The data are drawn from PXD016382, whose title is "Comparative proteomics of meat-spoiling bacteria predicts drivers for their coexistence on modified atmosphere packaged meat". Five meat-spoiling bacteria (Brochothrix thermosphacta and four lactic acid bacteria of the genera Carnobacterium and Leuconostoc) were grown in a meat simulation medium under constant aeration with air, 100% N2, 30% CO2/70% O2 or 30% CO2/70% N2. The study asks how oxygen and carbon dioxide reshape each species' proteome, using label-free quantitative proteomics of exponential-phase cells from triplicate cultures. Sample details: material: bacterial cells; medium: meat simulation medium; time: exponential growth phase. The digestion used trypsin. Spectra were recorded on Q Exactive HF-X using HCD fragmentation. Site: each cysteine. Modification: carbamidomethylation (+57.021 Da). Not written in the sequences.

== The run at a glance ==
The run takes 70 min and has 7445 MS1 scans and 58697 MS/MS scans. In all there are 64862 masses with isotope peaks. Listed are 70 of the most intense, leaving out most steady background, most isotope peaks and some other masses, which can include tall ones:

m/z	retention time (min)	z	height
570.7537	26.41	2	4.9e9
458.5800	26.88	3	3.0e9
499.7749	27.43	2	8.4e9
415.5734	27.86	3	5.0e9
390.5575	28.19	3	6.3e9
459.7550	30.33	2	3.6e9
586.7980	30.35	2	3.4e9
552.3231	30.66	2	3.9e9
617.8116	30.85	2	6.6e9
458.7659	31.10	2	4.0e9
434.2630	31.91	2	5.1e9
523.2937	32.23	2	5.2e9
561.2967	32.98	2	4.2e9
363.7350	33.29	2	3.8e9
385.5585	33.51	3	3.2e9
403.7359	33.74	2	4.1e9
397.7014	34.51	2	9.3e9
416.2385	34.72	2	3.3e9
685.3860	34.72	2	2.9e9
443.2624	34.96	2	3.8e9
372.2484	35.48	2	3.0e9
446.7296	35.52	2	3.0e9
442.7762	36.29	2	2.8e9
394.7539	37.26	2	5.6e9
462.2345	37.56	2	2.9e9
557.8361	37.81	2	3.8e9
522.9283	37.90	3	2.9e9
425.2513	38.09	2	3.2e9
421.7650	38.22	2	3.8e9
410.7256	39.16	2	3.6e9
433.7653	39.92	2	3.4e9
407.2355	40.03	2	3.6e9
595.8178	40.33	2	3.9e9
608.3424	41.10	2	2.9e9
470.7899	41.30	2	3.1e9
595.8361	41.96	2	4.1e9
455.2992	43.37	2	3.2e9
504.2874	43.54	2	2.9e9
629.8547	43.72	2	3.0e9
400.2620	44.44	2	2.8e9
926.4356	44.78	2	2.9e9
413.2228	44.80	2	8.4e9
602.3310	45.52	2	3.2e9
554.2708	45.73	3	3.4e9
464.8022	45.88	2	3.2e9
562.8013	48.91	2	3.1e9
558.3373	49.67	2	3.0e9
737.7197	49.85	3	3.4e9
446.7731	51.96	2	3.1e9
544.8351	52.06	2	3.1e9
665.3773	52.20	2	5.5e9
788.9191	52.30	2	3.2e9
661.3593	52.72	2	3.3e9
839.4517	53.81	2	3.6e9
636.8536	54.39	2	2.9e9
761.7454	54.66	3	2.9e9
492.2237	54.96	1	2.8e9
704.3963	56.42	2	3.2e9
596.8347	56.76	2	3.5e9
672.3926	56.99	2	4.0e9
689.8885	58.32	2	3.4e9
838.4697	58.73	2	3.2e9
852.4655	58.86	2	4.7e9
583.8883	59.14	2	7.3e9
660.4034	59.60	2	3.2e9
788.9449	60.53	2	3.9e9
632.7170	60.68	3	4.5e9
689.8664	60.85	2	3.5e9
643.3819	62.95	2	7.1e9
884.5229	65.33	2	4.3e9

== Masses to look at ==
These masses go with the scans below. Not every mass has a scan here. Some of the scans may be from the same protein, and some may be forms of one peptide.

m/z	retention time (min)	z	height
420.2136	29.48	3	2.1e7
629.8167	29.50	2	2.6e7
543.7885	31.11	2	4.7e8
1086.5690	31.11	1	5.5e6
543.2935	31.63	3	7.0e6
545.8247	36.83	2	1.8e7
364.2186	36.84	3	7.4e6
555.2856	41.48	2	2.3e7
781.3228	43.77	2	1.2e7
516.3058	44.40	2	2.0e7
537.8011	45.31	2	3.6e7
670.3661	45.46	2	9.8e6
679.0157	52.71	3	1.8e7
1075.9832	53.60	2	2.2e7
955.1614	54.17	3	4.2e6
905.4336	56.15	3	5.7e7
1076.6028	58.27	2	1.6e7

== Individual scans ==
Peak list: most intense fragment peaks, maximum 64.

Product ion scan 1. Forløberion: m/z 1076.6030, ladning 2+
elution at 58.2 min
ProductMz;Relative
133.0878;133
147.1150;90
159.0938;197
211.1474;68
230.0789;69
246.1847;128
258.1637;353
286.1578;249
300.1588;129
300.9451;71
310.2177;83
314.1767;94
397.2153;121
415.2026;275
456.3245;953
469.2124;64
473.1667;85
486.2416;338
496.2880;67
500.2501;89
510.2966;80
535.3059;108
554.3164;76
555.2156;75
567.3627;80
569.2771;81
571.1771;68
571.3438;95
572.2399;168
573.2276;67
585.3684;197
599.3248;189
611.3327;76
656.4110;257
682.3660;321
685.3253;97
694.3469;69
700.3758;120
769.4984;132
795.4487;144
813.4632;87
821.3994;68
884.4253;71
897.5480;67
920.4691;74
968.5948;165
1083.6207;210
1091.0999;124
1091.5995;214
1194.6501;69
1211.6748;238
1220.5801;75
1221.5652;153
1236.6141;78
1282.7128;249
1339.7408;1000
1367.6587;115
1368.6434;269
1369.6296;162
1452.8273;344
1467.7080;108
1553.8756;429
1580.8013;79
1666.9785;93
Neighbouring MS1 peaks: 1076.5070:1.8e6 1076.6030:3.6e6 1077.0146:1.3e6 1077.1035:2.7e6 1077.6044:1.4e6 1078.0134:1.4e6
Peak annotations: 147.1150 (y1), 159.0938 (imm W), 211.1474 (internal-PI), 246.1847 (y2), 258.1637 (a2), 286.1578 (b2), 300.1588 (internal-VEA), 310.2177 (internal-PIV), 314.1767 (internal-EAL), 415.2026 (b3), 456.3245 (y4), 486.2416 (b4), 567.3627 (y5-H2O), 585.3684 (y5), 599.3248 (b5), 656.4110 (y6), 682.3660 (b6-H2O), 700.3758 (b6), 769.4984 (y7), 795.4487 (b7-H2O), 813.4632 (b7), 897.5480 (y8), 968.5948 (y9), 1083.6207 (y10), 1194.6501 (y11-NH3), 1211.6748 (y11), 1282.7128 (y12), 1339.7408 (y13), 1452.8273 (y14), 1553.8756 (y15)
Top candidate: WVEALTLGAQDAQIAEPIVK (near certain, 99%)
From: UvrABC system protein A (uvrA, A0A2X0SCH9)

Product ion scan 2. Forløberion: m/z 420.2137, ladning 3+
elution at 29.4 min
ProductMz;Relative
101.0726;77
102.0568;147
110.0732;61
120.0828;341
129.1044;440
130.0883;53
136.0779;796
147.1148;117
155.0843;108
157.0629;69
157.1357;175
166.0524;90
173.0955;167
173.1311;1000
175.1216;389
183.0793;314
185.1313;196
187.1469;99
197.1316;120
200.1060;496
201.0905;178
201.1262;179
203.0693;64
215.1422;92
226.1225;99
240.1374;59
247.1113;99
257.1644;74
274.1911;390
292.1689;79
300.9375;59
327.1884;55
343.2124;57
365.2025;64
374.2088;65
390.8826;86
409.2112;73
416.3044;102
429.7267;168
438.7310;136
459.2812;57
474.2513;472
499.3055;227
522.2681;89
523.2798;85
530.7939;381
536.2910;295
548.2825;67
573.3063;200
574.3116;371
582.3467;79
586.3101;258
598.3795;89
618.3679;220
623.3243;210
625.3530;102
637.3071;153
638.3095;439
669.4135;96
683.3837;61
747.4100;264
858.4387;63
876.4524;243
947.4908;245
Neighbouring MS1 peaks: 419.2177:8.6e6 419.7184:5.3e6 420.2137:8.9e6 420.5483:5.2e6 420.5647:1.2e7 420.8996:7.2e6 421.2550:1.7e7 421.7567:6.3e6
Peak annotations: 102.0568 (imm E), 120.0828 (imm F), 136.0779 (imm Y), 175.1216 (y1), 257.1644 (y2-NH3), 274.1911 (y2), 292.1689 (b2), 522.2681 (b4), 536.2910 (y4), 548.2825 (y9(2+)), 623.3243 (y5)
Top candidate: YKETNSDFVR (near certain, 99%)
From: UvrABC system protein A (uvrA, A0A2X0SCH9)
Likely co-fragmented peptide: AQIAEESDRLK [z=3] - 147.1148 (y1), 200.1060 (b2), 416.3044 (y3), 618.3679 (y5), 747.4100 (y6), 876.4524 (y7), 947.4908 (y8)

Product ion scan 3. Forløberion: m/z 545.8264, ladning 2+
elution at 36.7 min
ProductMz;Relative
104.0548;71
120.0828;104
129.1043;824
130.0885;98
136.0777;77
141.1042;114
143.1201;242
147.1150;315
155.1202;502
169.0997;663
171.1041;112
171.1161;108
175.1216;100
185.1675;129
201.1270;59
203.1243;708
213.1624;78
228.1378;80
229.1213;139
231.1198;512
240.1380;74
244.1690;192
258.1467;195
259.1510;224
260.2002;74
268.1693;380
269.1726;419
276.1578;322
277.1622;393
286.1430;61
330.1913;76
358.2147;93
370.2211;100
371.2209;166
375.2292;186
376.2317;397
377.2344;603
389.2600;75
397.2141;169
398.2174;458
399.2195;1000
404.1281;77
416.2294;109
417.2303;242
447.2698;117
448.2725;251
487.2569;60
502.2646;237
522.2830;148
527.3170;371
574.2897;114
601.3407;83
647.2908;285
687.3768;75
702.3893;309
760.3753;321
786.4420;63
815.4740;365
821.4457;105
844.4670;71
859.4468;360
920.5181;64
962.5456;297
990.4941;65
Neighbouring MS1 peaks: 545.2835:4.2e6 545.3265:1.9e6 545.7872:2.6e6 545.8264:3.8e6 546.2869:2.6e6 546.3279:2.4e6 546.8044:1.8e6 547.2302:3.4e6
Peak annotations: 120.0828 (imm F), 175.1216 (y1), 259.1510 (b2-NH3), 389.2600 (b3), 502.2646 (y4), 601.3407 (y5), 702.3893 (y6), 815.4740 (y7), 962.5456 (y8)
Top candidate: KFITVPTER (very likely, 90%)
From: UvrABC system protein A (uvrA, A0A2X0SCH9)
Likely co-fragmented peptide: VMVICENPK [z=2] - 147.1150 (y1), 231.1198 (b2), 244.1690 (y2), 330.1913 (b3), 358.2147 (y3), 487.2569 (y4), 647.2908 (y5), 760.3753 (y6), 859.4468 (y7), 990.4941 (y8)

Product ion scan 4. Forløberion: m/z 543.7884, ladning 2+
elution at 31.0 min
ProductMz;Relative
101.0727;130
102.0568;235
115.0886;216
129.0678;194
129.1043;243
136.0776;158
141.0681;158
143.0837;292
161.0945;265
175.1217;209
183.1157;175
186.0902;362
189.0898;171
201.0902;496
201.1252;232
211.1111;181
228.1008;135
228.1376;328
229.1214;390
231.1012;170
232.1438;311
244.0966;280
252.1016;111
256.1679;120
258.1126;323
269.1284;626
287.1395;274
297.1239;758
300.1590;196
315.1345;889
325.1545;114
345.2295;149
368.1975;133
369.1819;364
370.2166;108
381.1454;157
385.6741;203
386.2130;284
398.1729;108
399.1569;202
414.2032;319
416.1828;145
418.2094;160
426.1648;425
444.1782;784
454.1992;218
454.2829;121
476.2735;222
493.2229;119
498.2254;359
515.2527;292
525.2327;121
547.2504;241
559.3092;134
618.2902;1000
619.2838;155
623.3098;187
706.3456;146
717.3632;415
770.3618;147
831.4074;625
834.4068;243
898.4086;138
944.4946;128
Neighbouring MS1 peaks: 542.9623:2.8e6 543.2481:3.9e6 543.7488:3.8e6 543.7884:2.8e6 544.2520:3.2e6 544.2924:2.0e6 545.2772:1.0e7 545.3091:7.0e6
Peak annotations: 102.0568 (imm E), 115.0886 (a2), 143.0837 (b2), 175.1217 (y1), 256.1679 (b3), 287.1395 (y2-NH3), 297.1239 (internal-AEN-H2O), 300.1590 (internal-VAE), 315.1345 (internal-AEN), 370.2166 (b4), 414.2032 (internal-NVAE), 418.2094 (y3), 444.1782 (internal-AENE), 547.2504 (y4), 618.2902 (y5), 717.3632 (y6), 831.4074 (y7), 944.4946 (y8)
Top candidate: AALNVAENER (near certain, 99%)
From: Nitroreductase domain-containing protein (CNY62_03280, A0A1D2LPN2)

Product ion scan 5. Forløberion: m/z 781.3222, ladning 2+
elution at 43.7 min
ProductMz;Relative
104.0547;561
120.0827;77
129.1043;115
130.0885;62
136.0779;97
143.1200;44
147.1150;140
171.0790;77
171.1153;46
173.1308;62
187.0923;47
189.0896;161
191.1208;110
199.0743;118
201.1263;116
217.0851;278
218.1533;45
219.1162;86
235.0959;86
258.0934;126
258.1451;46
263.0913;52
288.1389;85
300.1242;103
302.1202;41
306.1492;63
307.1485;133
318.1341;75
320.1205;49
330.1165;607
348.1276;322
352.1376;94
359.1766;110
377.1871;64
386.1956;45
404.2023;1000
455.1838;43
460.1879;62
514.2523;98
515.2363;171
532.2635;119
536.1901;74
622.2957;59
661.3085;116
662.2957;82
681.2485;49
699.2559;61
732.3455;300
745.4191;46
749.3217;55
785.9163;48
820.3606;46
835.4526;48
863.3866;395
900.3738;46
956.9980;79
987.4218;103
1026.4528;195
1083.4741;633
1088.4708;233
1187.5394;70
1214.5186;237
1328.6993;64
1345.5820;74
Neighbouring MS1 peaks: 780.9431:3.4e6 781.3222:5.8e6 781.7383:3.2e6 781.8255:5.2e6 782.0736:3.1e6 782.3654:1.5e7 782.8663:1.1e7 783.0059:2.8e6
Peak annotations: 104.0547 (imm M), 129.1043 (y1-H2O), 130.0885 (y1-NH3), 136.0779 (imm Y), 147.1150 (y1), 189.0896 (a2), 199.0743 (b2-H2O), 217.0851 (b2), 235.0959 (internal-MM-CO), 258.0934 (internal-PC), 263.0913 (internal-MM), 307.1485 (y2), 330.1165 (b3-H2O), 348.1276 (b3), 352.1376 (internal-MGY), 404.2023 (y3), 514.2523 (y4-H2O), 515.2363 (y4-NH3), 532.2635 (y4), 536.1901 (b5), 661.3085 (y5), 681.2485 (b6-H2O), 699.2559 (b6), 732.3455 (y6), 863.3866 (y7), 1026.4528 (y8), 1083.4741 (y9), 1214.5186 (y10)
Top candidate: DTMMGYMAEQPCK (near certain, 99%)
From: UvrABC system protein A (uvrA, A0A2X0SCH9)

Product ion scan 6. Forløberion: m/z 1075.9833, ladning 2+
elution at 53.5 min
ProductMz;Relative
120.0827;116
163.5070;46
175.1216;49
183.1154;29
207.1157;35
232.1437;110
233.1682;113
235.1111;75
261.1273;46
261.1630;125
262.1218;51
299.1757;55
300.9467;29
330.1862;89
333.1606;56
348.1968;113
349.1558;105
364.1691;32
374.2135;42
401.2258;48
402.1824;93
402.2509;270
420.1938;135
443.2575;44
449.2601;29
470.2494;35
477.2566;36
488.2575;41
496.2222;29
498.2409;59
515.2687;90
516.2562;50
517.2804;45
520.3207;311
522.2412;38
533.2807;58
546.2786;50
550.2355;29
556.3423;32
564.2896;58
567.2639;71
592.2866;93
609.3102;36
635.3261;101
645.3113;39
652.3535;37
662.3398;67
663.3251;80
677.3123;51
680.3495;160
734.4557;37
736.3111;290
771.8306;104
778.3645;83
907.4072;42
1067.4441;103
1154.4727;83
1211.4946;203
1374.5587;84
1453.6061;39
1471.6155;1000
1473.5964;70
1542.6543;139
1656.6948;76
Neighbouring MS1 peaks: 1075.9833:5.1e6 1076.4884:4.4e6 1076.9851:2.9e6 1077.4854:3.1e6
Peak annotations: 120.0827 (imm F), 175.1216 (y1), 207.1157 (internal-FS-CO), 232.1437 (y2), 233.1682 (a2), 235.1111 (internal-FS), 261.1273 (internal-PY), 261.1630 (b2), 262.1218 (internal-FN), 330.1862 (b3-H2O), 333.1606 (internal-FNA), 348.1968 (b3), 349.1558 (internal-SFN), 402.2509 (y4), 420.1938 (internal-SFNA), 477.2566 (b4-H2O), 496.2222 (internal-FSFN), 517.2804 (y5), 592.2866 (b5-NH3), 609.3102 (b5), 652.3535 (a6), 662.3398 (b6-H2O), 663.3251 (b6-NH3), 677.3123 (y6), 680.3495 (b6), 736.3111 (y13(2+)), 771.8306 (y14(2+)), 778.3645 (y7), 907.4072 (y8), 1067.4441 (y9), 1154.4727 (y10), 1211.4946 (y11), 1374.5587 (y12), 1453.6061 (y13-H2O), 1471.6155 (y13), 1542.6543 (y14), 1656.6948 (y15)
Top candidate: LFSFNAPYGSCETCDGLGR (near certain, 99%)
From: UvrABC system protein A (uvrA, A0A2X0SCH9)

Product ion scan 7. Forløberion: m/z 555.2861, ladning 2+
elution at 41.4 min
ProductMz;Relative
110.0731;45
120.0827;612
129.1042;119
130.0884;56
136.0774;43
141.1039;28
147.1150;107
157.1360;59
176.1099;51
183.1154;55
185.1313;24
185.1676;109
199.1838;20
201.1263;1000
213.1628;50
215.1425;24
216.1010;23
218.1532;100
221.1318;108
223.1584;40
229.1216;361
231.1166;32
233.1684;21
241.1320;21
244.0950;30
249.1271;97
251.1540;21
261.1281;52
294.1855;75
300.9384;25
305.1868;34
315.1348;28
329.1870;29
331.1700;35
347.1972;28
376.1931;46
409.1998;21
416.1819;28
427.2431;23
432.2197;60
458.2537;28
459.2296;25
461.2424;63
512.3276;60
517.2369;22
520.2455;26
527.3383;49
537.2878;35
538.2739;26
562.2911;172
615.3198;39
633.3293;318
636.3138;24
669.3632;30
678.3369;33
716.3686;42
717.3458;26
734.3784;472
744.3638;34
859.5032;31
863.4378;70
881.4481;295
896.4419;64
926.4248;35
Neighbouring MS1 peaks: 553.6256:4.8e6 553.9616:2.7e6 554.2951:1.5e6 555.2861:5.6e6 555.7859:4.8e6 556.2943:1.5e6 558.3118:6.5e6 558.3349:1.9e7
Peak annotations: 120.0827 (imm F), 129.1042 (y1-H2O), 130.0884 (y1-NH3), 147.1150 (y1), 201.1263 (a2), 216.1010 (internal-TN), 218.1532 (y2), 221.1318 (internal-FT-CO), 229.1216 (b2), 231.1166 (internal-FT-H2O), 244.0950 (internal-NE), 249.1271 (internal-FT), 315.1348 (internal-NEA), 329.1870 (y3-H2O), 347.1972 (y3), 376.1931 (b3), 416.1819 (internal-ATNE), 432.2197 (y8-H2O(2+)), 459.2296 (b4-H2O), 461.2424 (y4), 562.2911 (y5), 615.3198 (y6-H2O), 633.3293 (y6), 716.3686 (y7-H2O), 717.3458 (y7-NH3), 734.3784 (y7), 863.4378 (y8-H2O), 881.4481 (y8)
Top candidate: DLFTATNEAK (near certain, 99%)
From: UvrABC system protein A (uvrA, A0A2X0SCH9)

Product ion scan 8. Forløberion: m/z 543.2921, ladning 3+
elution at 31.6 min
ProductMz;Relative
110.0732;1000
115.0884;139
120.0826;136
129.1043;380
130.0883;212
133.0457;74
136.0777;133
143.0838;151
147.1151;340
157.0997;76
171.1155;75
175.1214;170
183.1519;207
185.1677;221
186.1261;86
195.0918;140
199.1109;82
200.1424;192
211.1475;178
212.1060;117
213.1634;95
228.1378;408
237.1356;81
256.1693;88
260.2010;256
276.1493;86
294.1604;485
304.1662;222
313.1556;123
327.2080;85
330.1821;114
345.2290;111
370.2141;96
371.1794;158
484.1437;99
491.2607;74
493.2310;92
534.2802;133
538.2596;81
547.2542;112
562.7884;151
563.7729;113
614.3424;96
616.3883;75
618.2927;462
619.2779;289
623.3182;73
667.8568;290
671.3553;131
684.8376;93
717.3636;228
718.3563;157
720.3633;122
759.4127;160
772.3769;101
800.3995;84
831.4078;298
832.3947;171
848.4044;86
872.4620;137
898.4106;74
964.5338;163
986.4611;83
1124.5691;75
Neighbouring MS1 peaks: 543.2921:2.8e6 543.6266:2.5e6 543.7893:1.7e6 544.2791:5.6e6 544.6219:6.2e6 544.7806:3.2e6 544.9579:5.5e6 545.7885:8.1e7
Peak annotations: 110.0732 (imm H), 129.1043 (a2), 130.0883 (y1-NH3), 133.0457 (imm C(cam)), 147.1151 (y1), 157.0997 (b2), 260.2010 (y2), 276.1493 (b3-H2O), 294.1604 (b3), 371.1794 (internal-PIC), 491.2607 (y12(3+)), 562.7884 (y9(2+)), 563.7729 (b10(2+)), 667.8568 (y11(2+)), 684.8376 (b12(2+)), 964.5338 (y8), 1124.5691 (y9)
Top candidate: VGHPICPNHNIEIK (near certain, 99%)
From: UvrABC system protein A (uvrA, A0A2X0SCH9)
Likely co-fragmented peptide: AALNVAENER [z=2] - 143.0838 (b2), 175.1214 (y1), 256.1693 (b3), 304.1662 (y2), 370.2141 (b4), 547.2542 (y4), 618.2927 (y5), 717.3636 (y6), 831.4078 (y7)

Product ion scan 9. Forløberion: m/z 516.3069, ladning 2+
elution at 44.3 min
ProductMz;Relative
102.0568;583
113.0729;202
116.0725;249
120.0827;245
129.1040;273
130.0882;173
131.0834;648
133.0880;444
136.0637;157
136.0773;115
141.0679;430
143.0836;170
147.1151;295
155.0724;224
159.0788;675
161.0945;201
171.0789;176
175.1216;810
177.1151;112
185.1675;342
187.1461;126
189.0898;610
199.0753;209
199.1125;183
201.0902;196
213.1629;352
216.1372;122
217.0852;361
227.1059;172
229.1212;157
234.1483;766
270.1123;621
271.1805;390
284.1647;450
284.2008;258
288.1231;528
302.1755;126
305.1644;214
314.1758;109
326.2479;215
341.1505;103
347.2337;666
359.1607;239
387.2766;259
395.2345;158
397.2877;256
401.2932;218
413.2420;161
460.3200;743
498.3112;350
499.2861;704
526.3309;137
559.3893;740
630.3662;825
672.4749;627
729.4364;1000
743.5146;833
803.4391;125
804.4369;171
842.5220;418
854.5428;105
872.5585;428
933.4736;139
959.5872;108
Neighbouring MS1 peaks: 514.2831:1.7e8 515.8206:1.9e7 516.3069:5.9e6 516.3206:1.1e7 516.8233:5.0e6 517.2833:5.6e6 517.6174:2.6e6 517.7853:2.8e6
Peak annotations: 102.0568 (imm E), 161.0945 (a2), 171.0789 (b2-H2O), 175.1216 (y1), 189.0898 (b2), 284.1647 (b3-H2O), 302.1755 (b3), 387.2766 (y3), 498.3112 (y4-H2O), 630.3662 (y5), 729.4364 (y6), 842.5220 (y7)
Top candidate: STIVNEIVR picked at isotope +1 (near certain, 99%)
From: UvrABC system protein A (uvrA, A0A2X0SCH9)

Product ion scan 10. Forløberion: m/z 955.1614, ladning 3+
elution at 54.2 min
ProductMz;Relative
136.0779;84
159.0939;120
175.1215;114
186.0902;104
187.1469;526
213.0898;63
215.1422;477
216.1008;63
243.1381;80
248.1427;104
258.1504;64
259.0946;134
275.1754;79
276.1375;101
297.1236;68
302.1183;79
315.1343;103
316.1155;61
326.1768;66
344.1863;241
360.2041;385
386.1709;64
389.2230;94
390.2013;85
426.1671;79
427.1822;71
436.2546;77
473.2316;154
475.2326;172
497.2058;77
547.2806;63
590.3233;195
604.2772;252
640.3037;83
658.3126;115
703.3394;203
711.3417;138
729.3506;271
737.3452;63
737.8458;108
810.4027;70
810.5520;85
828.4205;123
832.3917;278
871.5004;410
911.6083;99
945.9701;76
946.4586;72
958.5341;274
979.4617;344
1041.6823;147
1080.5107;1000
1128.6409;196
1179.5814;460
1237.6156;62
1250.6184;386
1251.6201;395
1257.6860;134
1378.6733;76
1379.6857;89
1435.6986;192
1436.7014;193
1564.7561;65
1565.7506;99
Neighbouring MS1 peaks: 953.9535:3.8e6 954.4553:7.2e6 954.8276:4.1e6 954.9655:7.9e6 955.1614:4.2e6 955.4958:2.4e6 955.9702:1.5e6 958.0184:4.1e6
Peak annotations: 248.1427 (a2), 258.1504 (y2-NH3), 275.1754 (y2), 276.1375 (b2), 389.2230 (b3), 390.2013 (y3), 436.2546 (y8(2+)), 590.3233 (y5), 703.3394 (b6-H2O), 737.3452 (b13-H2O(2+)), 737.8458 (b13-NH3(2+)), 871.5004 (y8), 946.4586 (b8-H2O), 958.5341 (y9), 1128.6409 (y11), 1257.6860 (y12)
Top candidate: QFLGQM(+15.99)DKPDVDTIEGLSPAISIDQK picked at isotope +2 (very likely, 90%)
From: UvrABC system protein A (uvrA, A0A2X0SCH9)

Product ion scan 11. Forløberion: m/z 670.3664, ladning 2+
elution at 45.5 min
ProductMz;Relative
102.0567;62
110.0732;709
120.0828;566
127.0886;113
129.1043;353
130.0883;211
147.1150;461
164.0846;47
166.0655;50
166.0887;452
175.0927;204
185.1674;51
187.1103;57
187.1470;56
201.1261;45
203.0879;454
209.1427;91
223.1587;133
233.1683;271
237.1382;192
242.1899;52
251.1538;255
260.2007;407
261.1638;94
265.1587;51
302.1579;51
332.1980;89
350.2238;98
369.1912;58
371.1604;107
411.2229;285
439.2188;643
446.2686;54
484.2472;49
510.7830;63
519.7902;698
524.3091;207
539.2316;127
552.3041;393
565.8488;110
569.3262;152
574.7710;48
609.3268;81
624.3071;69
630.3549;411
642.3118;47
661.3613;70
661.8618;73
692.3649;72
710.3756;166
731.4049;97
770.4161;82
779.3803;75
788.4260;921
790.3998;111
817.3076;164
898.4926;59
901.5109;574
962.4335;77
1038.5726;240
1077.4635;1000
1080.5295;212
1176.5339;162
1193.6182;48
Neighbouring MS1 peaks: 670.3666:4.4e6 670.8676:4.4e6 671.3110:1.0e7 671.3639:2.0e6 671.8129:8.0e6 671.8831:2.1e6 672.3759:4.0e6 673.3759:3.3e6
Peak annotations: 102.0567 (imm E), 110.0732 (imm H), 129.1043 (y1-H2O), 130.0883 (y1-NH3), 147.1150 (y1), 175.0927 (a2), 203.0879 (b2), 209.1427 (internal-VH-CO), 223.1587 (internal-HL-CO), 237.1382 (internal-VH), 242.1899 (y2-H2O), 251.1538 (internal-HL), 260.2007 (y2), 302.1579 (b3), 350.2238 (internal-VHL), 371.1604 (internal-PSGE), 411.2229 (a4), 439.2188 (b4), 446.2686 (y4), 484.2472 (internal-PSGEI), 510.7830 (y10-H2O(2+)), 519.7902 (y10(2+)), 524.3091 (a5), 552.3041 (b5), 569.3262 (y11(2+)), 609.3268 (b6), 630.3549 (y6), 661.3613 (precursor-H2O(2+)), 661.8618 (precursor-H2O(2+) iso1), 692.3649 (b7-H2O), 710.3756 (b7), 731.4049 (y7), 770.4161 (y8-H2O), 788.4260 (y8), 901.5109 (y9), 1038.5726 (y10), 1080.5295 (b11), 1193.6182 (b12)
Top candidate: AMVHLGTPSGEIK (near certain, 99%)
From: Nitroreductase domain-containing protein (CNY62_03280, A0A1D2LPN2)

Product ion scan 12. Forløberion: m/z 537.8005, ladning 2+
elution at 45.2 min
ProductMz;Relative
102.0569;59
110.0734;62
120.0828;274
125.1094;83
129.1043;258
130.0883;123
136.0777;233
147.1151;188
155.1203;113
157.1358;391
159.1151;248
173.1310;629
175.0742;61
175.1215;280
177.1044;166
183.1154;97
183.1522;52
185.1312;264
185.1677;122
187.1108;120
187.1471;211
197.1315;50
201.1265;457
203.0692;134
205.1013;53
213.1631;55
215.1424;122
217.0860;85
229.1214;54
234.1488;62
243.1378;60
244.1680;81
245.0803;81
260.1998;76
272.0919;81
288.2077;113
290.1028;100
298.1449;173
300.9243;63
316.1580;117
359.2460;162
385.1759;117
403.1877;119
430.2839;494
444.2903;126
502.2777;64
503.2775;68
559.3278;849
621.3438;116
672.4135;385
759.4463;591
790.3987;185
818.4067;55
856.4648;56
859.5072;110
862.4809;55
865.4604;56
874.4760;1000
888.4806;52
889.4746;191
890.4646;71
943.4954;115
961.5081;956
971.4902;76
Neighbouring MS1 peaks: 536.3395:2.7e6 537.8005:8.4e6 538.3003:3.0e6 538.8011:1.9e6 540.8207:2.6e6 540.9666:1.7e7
Peak annotations: 102.0569 (imm E), 157.1358 (internal-AL-CO), 173.1310 (a2), 175.0742 (internal-SD-CO), 175.1215 (y1), 183.1154 (b2-H2O), 185.1312 (internal-AL), 201.1265 (b2), 203.0692 (internal-SD), 215.1424 (internal-LE-CO), 243.1378 (internal-LE), 272.0919 (internal-SDS-H2O), 288.2077 (y2), 290.1028 (internal-SDS), 298.1449 (b3-H2O), 316.1580 (b3), 359.2460 (y3), 385.1759 (b4-H2O), 403.1877 (b4), 430.2839 (y4), 559.3278 (y5), 672.4135 (y6), 759.4463 (y7), 856.4648 (y8-H2O), 874.4760 (y8), 943.4954 (y9-H2O), 961.5081 (y9)
Top candidate: LSDSLEAALR (near certain, 99%)
From: UvrABC system protein A (uvrA, A0A2X0SCH9)

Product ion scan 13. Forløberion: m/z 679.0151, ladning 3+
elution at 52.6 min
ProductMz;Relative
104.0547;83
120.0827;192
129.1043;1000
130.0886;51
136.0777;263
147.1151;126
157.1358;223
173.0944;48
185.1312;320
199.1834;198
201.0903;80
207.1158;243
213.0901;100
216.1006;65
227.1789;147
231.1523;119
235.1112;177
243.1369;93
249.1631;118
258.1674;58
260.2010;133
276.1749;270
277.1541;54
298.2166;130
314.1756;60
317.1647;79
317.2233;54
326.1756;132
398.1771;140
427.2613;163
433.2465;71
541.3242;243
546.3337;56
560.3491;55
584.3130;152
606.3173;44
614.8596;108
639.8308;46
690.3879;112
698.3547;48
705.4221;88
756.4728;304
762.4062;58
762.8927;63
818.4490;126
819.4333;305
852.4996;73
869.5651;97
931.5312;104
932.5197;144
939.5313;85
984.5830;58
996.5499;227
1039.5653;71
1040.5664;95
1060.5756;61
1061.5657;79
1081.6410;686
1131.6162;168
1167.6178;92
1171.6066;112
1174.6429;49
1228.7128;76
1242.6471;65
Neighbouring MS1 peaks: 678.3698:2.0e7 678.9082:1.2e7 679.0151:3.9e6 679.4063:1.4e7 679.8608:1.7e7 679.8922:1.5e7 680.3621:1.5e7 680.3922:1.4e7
Peak annotations: 120.0827 (imm F), 129.1043 (y1-H2O), 130.0886 (y1-NH3), 136.0777 (imm Y), 147.1151 (y1), 207.1158 (a2), 235.1112 (b2), 260.2010 (y2), 398.1771 (b3), 584.3130 (y11(2+)), 639.8308 (y12-H2O(2+)), 698.3547 (y6), 762.8927 (y14(2+)), 819.4333 (y15(2+)), 1167.6178 (y11)
Top candidate: SFYILDEPTTGLHADDIK (very likely, 90%)
From: UvrABC system protein A (uvrA, A0A2X0SCH9)
Likely co-fragmented peptide: AILELGGVADVSSK [z=2] - 185.1312 (b2), 298.2166 (b3), 427.2613 (b4), 606.3173 (y6), 762.4062 (y8), 932.5197 (y10), 939.5313 (b10), 1061.5657 (y11), 1174.6429 (y12)

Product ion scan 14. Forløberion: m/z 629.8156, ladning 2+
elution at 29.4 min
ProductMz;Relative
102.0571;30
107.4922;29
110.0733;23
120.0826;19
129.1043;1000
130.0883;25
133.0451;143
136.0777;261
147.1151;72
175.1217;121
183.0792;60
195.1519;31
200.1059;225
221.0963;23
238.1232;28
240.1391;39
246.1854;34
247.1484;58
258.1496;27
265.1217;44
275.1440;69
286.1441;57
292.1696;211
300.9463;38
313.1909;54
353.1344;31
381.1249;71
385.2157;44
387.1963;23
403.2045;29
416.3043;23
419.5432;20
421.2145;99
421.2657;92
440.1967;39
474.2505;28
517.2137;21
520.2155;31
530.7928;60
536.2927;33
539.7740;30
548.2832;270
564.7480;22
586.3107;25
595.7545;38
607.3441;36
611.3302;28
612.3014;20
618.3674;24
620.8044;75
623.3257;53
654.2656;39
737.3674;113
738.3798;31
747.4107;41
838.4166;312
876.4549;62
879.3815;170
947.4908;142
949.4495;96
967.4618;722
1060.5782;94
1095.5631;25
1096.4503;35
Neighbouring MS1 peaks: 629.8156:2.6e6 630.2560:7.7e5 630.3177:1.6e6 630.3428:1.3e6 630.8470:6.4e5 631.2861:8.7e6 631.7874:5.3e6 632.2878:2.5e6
The same neutral mass as scan 2, in a different charge state and at about the same time. Recurring here: scan 2's b2, y1, y4, y5 and y9(2+).
Peak annotations: 102.0571 (imm E), 120.0826 (imm F), 136.0777 (imm Y), 175.1217 (y1), 240.1391 (internal-KE-H2O), 247.1484 (internal-FV), 258.1496 (internal-KE), 275.1440 (b2-NH3), 292.1696 (b2), 403.2045 (b3-H2O), 421.2145 (b3), 421.2657 (y3), 536.2927 (y4), 539.7740 (y9-NH3(2+)), 548.2832 (y9(2+)), 620.8044 (precursor-H2O(2+)), 623.3257 (y5), 737.3674 (y6), 838.4166 (y7), 949.4495 (y8-H2O), 967.4618 (y8), 1095.5631 (y9)
Top candidate: YKETNSDFVR (near certain, 99%)
From: UvrABC system protein A (uvrA, A0A2X0SCH9)

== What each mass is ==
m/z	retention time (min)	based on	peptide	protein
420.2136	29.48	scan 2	YKETNSDFVR	uvrA
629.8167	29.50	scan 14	YKETNSDFVR	uvrA
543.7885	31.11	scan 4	AALNVAENER	Nitroreductase domain-containing protein (A0A1D2LPN2)
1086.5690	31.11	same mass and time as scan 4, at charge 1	AALNVAENER	Nitroreductase domain-containing protein (A0A1D2LPN2)
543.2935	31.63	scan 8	VGHPICPNHNIEIK	uvrA
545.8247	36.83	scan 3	KFITVPTER	uvrA
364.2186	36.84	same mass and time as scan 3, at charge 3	KFITVPTER	uvrA
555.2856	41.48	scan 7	DLFTATNEAK	uvrA
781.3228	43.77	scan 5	DTMMGYMAEQPCK	uvrA
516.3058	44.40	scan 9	STIVNEIVR picked at isotope +1	uvrA
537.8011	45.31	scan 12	LSDSLEAALR	uvrA
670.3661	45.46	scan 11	AMVHLGTPSGEIK	Nitroreductase domain-containing protein (A0A1D2LPN2)
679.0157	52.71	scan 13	SFYILDEPTTGLHADDIK	uvrA
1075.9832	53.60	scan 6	LFSFNAPYGSCETCDGLGR	uvrA
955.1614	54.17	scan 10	QFLGQM(+15.99)DKPDVDTIEGLSPAISIDQK picked at isotope +2	uvrA
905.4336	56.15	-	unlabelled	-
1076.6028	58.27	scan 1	WVEALTLGAQDAQIAEPIVK	uvrA

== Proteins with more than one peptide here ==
- Scans 1, 2, 3, 5, 6, 7, 8, 9, 10, 12, 13 and 14: 11 peptides of UvrABC system protein A (uvrA, A0A2X0SCH9). These scans cover residues 66-91, 118-131, 220-229, 267-285, 386-408, 443-462, 597-605, 647-655, 712-721 and 851-868 of its 956 residues.
- Scans 4 and 11: 2 peptides of Nitroreductase domain-containing protein (CNY62_03280, A0A1D2LPN2). These scans cover residues 137-146 and 149-161 of its 178 residues.